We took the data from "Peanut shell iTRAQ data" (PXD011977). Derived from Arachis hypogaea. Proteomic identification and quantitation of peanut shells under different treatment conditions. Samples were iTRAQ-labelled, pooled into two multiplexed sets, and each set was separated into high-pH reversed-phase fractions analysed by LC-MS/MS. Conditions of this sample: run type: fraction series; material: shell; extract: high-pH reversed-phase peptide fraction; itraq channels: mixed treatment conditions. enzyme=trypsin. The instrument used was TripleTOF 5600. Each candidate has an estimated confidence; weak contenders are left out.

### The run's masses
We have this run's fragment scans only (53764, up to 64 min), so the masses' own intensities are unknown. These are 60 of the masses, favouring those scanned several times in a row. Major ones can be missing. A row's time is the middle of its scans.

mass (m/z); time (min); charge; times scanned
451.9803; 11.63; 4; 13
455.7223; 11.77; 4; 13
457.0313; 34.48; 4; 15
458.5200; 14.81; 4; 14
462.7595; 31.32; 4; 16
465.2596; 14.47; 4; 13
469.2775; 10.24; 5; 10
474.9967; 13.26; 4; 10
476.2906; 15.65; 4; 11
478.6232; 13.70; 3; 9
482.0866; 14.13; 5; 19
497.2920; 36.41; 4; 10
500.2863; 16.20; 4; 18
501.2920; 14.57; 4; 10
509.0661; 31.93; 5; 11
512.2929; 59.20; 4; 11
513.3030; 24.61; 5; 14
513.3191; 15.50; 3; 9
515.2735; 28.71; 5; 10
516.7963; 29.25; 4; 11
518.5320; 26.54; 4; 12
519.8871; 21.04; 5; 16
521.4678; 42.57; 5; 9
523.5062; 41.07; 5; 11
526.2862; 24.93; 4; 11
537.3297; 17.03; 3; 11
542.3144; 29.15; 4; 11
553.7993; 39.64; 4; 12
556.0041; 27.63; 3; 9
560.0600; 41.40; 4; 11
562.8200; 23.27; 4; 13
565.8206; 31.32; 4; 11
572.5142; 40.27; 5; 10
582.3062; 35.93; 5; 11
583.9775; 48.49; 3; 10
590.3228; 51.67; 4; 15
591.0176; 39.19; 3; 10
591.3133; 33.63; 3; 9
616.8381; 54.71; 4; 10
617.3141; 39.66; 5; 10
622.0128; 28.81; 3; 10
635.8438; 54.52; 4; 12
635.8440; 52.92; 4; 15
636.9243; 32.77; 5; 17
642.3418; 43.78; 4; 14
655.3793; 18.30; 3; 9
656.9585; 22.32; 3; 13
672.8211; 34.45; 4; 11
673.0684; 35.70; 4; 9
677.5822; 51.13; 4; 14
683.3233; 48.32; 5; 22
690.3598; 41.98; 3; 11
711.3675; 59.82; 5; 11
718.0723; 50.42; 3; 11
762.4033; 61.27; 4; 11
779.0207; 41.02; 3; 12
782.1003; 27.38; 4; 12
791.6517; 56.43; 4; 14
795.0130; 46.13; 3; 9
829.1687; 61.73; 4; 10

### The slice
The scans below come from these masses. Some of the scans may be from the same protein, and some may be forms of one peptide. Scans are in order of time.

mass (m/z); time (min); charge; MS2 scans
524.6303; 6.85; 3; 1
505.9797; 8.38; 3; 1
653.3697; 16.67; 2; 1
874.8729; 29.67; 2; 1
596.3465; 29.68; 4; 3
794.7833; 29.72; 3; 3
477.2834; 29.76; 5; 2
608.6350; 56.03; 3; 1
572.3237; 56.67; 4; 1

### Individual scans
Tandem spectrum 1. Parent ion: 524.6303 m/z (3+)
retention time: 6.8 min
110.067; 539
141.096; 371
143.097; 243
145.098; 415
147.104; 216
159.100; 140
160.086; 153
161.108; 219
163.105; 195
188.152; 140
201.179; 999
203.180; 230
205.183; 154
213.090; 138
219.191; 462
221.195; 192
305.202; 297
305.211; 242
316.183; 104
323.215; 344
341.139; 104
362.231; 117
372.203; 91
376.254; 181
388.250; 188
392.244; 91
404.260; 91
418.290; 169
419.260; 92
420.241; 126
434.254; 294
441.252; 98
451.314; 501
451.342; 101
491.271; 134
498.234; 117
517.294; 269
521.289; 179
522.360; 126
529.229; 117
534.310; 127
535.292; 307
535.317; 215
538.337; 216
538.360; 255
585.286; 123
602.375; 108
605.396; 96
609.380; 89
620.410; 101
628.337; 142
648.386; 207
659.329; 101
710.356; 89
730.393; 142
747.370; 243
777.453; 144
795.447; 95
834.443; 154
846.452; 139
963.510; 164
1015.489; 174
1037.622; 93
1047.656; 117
Annotation: y(1) 451.314, y(2) 538.360, y(3) 609.380, y(3)^2 305.202, y(5) 795.447, b(1) 434.254, b(3) 648.386, b(5) 834.443, b(6) 963.510, y(5)-H2O 777.453, b(2)-H2O 517.294, tag ion 305.211
Match: [+304.2054]-ETIEGEASK[+304.2054] 99%

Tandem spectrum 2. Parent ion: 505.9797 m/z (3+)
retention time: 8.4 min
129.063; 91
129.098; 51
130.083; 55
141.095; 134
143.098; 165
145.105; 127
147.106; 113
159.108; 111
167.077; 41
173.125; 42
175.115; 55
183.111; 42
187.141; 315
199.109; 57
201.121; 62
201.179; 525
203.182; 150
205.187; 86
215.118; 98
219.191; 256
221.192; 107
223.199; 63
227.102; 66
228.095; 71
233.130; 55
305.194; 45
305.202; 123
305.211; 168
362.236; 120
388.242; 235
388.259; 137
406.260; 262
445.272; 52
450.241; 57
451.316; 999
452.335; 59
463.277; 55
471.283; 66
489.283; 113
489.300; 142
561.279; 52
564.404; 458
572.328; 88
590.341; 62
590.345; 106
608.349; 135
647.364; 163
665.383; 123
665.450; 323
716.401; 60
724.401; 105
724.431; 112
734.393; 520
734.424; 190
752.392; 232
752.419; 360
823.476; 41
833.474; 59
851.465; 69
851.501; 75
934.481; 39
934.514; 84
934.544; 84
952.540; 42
Annotation: y(1) 451.316, y(2) 564.404, y(3) 665.450, b(1) 406.260, b(3) 608.349, b(4) 665.383, b(5) 752.419, b(6) 851.465, b(7) 952.540, b(2)-H2O 489.300, b(3)-H2O 590.345, b(4)-H2O 647.364, b(5)-H2O 734.393, b(6)-H2O 833.474, b(7)-H2O 934.514, int. VT-H2O 183.111, int. VT 201.121, tag ion 305.211
Match: [+304.2054]-TTTGSVTLK[+304.2054] 99%

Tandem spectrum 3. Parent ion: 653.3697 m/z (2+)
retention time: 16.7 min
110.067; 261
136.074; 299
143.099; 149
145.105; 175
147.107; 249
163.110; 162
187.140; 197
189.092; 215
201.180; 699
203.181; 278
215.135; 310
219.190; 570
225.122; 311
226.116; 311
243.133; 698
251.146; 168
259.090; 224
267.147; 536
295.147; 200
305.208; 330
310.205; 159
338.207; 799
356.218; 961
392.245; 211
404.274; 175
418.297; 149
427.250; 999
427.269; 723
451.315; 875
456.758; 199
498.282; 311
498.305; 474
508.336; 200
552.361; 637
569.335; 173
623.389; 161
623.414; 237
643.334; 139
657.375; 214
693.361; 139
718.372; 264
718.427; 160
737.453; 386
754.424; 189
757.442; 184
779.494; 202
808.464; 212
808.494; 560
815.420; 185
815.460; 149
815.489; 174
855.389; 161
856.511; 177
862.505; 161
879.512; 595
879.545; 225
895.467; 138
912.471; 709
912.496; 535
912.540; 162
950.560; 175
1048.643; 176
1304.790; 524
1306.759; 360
Annotation: y(1) 451.315, y(2) 552.361, y(3) 623.414, y(4) 737.453, y(5) 808.494, y(6) 879.512, y(7) 950.560, b(2) 243.133, b(3) 356.218, b(4) 427.250, b(5) 498.282, b(6) 569.335, b(8) 754.424, y(6)-NH3 862.505, b(2)-H2O 225.122, b(3)-H2O 338.207, a(2) 215.135
Match: [+42.0106]-VTIAAANATK[+304.2054] 99%

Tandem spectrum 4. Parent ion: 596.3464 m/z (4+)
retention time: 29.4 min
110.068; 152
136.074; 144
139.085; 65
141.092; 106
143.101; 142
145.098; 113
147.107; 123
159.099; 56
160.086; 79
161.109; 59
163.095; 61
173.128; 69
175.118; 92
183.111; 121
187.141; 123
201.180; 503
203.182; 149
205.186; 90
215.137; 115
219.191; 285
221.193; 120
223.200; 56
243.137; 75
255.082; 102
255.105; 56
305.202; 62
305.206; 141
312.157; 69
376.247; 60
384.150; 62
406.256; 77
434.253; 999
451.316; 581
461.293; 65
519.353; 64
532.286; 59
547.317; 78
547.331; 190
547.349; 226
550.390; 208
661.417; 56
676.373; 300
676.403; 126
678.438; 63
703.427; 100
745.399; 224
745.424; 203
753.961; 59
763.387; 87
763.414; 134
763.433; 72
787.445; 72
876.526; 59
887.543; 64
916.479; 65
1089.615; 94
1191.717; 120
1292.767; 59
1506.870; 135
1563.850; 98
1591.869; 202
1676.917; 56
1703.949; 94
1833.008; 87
Annotation: y(1) 451.316, y(2) 550.390, y(3) 678.438, y(8) 1292.767, y(9)^2 703.427, y(10) 1506.870, b(1) 434.253, b(2) 547.331, b(3) 676.373, b(4) 763.414, b(11) 1591.869, b(13) 1833.008, y(3)-NH3 661.417, y(10)-NH3^2 745.424, b(4)-H2O 745.399, a(1) 406.256, a(2) 519.353, a(11) 1563.850, int. LT 215.137
Match: [+304.2054]-ELESLTLDRETIQVK[+304.2054] 99%

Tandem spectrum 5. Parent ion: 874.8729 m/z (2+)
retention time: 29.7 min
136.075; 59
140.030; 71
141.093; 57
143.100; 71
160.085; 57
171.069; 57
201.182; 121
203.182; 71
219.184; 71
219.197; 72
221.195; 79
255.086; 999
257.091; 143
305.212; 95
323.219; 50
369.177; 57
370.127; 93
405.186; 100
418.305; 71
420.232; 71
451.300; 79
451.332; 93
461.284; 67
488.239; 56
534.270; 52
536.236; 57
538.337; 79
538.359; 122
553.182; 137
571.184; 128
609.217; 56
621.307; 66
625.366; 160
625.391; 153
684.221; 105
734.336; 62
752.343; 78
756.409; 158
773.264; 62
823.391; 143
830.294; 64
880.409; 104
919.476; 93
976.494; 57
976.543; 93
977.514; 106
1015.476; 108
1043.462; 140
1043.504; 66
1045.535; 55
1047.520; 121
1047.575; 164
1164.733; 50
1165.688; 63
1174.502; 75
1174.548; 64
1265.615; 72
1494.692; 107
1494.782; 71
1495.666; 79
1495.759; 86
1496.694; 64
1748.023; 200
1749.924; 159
Annotation: -
Match: no reliable match

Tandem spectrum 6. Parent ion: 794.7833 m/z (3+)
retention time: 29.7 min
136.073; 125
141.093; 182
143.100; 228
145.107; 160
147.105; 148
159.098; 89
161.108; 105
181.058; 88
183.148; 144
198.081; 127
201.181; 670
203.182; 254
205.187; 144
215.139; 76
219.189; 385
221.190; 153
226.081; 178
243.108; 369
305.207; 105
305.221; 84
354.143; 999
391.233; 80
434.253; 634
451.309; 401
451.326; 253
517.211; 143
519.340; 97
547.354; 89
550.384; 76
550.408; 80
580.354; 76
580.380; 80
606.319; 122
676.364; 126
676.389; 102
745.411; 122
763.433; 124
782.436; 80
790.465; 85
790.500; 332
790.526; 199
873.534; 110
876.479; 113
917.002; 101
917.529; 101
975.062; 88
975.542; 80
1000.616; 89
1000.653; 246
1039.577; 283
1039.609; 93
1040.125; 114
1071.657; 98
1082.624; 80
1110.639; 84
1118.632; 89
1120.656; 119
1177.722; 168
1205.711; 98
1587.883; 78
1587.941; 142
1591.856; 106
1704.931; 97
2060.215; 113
The same neutral mass as scan 4, in a different charge state and at about the same time. Shared peaks include that scan's b(1), b(3), b(11), y(1) and y(2).
Annotation: y(1) 451.326, y(2) 550.384, y(7) 1177.722, y(14)^2 975.062, b(1) 434.253, b(3) 676.389, b(11) 1591.856, b(12) 1704.931, b(13)^2 917.002, y(7)-H2O^2 580.354, b(4)-H2O 745.411, a(2) 519.340
Match: [+304.2054]-ELESLTLDRETIQVK[+304.2054] 99%

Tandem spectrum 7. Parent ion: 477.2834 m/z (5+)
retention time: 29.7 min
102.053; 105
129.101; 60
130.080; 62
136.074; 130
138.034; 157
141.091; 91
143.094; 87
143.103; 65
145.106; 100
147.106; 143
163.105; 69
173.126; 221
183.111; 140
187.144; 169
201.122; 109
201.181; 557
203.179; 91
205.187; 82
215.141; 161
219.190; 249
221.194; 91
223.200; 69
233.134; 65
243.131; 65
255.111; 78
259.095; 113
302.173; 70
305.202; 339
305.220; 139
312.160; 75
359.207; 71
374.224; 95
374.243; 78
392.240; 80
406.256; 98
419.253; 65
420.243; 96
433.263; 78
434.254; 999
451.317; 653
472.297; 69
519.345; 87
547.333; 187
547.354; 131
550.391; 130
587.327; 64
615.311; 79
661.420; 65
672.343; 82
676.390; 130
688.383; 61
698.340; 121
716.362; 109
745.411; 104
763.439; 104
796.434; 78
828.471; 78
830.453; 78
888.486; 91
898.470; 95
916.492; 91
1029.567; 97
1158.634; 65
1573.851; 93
Same neutral mass as scan 4, at another charge and at about the same time. Shared peaks include that scan's b(1), b(2), y(1) and y(2).
Annotation: y(1) 451.317, y(2) 550.391, b(1) 434.254, b(2) 547.333, b(3) 676.390, b(11)^2 796.434, y(3)-NH3 661.420, b(4)-H2O 745.411, b(11)-H2O 1573.851, a(1) 406.256, a(2) 519.345, int. SLT 302.173
Match: [+304.2054]-ELESLTLDRETIQVK[+304.2054] 90%

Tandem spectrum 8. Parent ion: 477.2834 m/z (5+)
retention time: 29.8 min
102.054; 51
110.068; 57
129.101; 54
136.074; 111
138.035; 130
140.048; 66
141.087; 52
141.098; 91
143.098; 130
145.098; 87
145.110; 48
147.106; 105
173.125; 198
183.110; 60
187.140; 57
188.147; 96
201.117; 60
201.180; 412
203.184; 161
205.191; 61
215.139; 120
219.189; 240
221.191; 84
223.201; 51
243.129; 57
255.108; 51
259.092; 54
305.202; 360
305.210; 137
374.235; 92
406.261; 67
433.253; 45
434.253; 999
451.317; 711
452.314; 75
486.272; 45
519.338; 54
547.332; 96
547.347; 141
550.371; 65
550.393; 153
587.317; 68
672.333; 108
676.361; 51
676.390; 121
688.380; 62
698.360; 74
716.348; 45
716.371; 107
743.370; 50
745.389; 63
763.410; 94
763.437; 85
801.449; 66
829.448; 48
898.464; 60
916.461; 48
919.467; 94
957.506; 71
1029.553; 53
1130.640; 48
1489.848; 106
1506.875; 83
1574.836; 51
Same precursor as scan 7 and at about the same time. The peaks in common include scan 7's b(1), b(2), b(3), y(1) and y(2).
Annotation: y(1) 451.317, y(2) 550.393, y(10) 1506.875, b(1) 434.253, b(2) 547.332, b(3) 676.390, b(4) 763.410, y(10)-NH3 1489.848, b(4)-H2O 745.389, b(11)-NH3 1574.836, a(1) 406.261, a(2) 519.338, imm(E) 102.054, tag ion 305.210
Match: [+304.2054]-ELESLTLDRETIQVK[+304.2054] 99%

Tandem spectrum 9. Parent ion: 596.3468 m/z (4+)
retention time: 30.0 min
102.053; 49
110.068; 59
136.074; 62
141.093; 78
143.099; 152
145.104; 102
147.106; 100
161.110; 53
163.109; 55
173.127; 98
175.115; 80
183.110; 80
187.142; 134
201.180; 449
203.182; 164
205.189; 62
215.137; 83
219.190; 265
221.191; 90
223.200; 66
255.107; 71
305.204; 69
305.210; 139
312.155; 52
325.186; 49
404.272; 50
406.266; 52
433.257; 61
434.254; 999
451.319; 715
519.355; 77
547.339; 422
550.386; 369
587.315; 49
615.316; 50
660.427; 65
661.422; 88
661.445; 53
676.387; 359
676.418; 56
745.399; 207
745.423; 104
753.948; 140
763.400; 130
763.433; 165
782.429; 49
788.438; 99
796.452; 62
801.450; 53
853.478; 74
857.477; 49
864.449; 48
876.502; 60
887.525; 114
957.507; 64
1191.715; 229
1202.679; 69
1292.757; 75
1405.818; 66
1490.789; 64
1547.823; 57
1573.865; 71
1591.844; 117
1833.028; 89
The same precursor as scan 4. Recurring here: scan 4's b(1), b(2), b(3), b(4), b(11), y(1), y(2) and y(8).
Annotation: y(1) 451.319, y(2) 550.386, y(8) 1292.757, y(9) 1405.818, y(10)^2 753.948, b(1) 434.254, b(2) 547.339, b(3) 676.387, b(4) 763.400, b(5) 876.502, b(10) 1490.789, b(11) 1591.844, y(3)-NH3 661.422, y(10)-NH3^2 745.423, b(4)-H2O 745.399, b(11)-H2O 1573.865, a(1) 406.266, int. LT-CO 187.142, int. LT 215.137, tag ion 305.210
Match: [+304.2054]-ELESLTLDRETIQVK[+304.2054] 99%

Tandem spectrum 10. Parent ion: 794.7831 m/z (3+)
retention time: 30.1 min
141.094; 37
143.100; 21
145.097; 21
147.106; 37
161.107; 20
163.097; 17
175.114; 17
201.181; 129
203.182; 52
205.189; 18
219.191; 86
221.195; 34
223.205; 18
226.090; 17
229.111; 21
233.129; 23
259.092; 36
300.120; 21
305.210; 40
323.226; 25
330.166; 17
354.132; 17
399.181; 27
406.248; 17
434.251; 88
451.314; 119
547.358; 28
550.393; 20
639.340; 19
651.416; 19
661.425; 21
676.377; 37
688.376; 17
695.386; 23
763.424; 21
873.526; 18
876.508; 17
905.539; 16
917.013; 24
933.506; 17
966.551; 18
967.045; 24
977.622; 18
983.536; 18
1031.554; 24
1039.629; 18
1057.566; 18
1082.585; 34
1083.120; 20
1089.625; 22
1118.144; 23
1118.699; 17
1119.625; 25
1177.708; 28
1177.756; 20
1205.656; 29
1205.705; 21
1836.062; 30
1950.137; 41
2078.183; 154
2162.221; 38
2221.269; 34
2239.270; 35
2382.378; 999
Same precursor as scan 6 and at about the same time. The peaks in common include scan 6's b(1), b(3), b(13)^2, y(1), y(2) and y(7).
Annotation: y(1) 451.314, y(2) 550.393, y(7) 1177.708, y(13) 1836.062, b(1) 434.251, b(3) 676.377, b(4) 763.424, b(5) 876.508, b(8) 1205.656, b(13)^2 917.013, b(14)^2 966.551, y(3)-NH3 661.425, b(14)^2 isotope 967.045
Match: [+304.2054]-ELESLTLDRETIQVK[+304.2054] 99%

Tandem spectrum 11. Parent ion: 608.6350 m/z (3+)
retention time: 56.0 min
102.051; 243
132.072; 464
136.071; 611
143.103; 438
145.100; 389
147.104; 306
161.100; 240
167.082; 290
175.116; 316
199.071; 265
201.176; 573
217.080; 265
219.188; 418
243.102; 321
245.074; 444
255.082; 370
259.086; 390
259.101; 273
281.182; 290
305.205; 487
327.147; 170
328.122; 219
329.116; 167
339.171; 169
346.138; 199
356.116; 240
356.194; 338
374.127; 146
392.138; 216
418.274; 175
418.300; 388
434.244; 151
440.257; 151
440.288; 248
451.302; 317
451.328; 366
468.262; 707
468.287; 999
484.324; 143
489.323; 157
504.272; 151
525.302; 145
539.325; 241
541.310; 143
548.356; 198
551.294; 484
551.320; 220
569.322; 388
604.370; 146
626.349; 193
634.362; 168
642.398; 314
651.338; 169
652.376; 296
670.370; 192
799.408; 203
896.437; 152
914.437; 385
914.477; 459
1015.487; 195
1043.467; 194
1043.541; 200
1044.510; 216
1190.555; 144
Annotation: y(5) 634.362, b(2) 569.322, b(3) 670.370, b(4) 799.408, b(5) 914.437, b(6) 1043.467, b(7) 1190.555, b(2)-H2O 551.320, b(5)-H2O 896.437, a(1) 440.288, a(6) 1015.487
Match: [+304.2054]-YTTEDEFLNQFI 90%

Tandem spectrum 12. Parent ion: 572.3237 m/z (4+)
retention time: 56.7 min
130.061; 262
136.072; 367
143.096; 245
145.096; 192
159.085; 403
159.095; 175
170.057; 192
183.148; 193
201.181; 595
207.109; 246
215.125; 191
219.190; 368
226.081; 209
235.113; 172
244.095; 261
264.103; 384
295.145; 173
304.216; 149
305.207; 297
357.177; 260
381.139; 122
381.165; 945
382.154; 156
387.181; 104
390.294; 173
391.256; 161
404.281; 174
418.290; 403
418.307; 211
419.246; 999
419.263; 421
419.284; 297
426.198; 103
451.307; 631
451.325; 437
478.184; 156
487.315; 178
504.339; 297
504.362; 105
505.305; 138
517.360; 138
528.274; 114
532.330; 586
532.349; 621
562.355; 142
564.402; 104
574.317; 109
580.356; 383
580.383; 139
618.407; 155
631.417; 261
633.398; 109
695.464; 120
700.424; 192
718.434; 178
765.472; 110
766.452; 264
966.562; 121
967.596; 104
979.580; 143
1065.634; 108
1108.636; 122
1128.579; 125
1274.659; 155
Annotation: y(1) 451.325, y(2) 580.356, y(3) 766.452, y(5) 966.562, y(6) 1065.634, b(1) 419.263, b(2) 532.330, b(3) 631.417, b(4) 718.434, y(2)-H2O 562.355, b(4)-H2O 700.424, a(1) 391.256, a(2) 504.339, int. NEL 357.177, imm(W) 159.095
Match: [+304.2054]-NIVSFNELVSLWEK[+304.2054] 99%

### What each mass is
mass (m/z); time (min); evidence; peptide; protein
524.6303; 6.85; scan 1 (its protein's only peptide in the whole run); [+304.2054]-ETIEGEASK[+304.2054]; Elongation factor-like 1 (A0A445API4) (rests on one peptide)
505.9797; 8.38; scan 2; [+304.2054]-TTTGSVTLK[+304.2054]; argininosuccinate synthase (A0A444ZK96)
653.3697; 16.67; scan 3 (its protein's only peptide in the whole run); [+42.0106]-VTIAAANATK[+304.2054]; Tubulin--tyrosine ligase-like protein 12 SET-like domain-containing protein (A0A445DWA4) (rests on one peptide)
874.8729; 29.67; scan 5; unknown; -
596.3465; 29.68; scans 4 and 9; [+304.2054]-ELESLTLDRETIQVK[+304.2054]; argininosuccinate synthase (A0A444ZK96)
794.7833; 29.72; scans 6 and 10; [+304.2054]-ELESLTLDRETIQVK[+304.2054]; argininosuccinate synthase (A0A444ZK96)
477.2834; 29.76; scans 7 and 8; [+304.2054]-ELESLTLDRETIQVK[+304.2054]; argininosuccinate synthase (A0A444ZK96)
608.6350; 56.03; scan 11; [+304.2054]-YTTEDEFLNQFI; NmrA-like domain-containing protein (A0A445A8V9)
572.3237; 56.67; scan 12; [+304.2054]-NIVSFNELVSLWEK[+304.2054]; NmrA-like domain-containing protein (A0A445A8V9)

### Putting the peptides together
- Scans 2, 4, 6, 7, 8, 9 and 10: 2 peptides of argininosuccinate synthase (Ahy_B04g071220, A0A444ZK96). These scans cover residues 373-387 and 421-429 of its 486 residues.
- Scans 11 and 12: 2 peptides of NmrA-like domain-containing protein (Ahy_B03g068096, A0A445A8V9). These scans cover residues 222-235 and 300-311 of its 311 residues.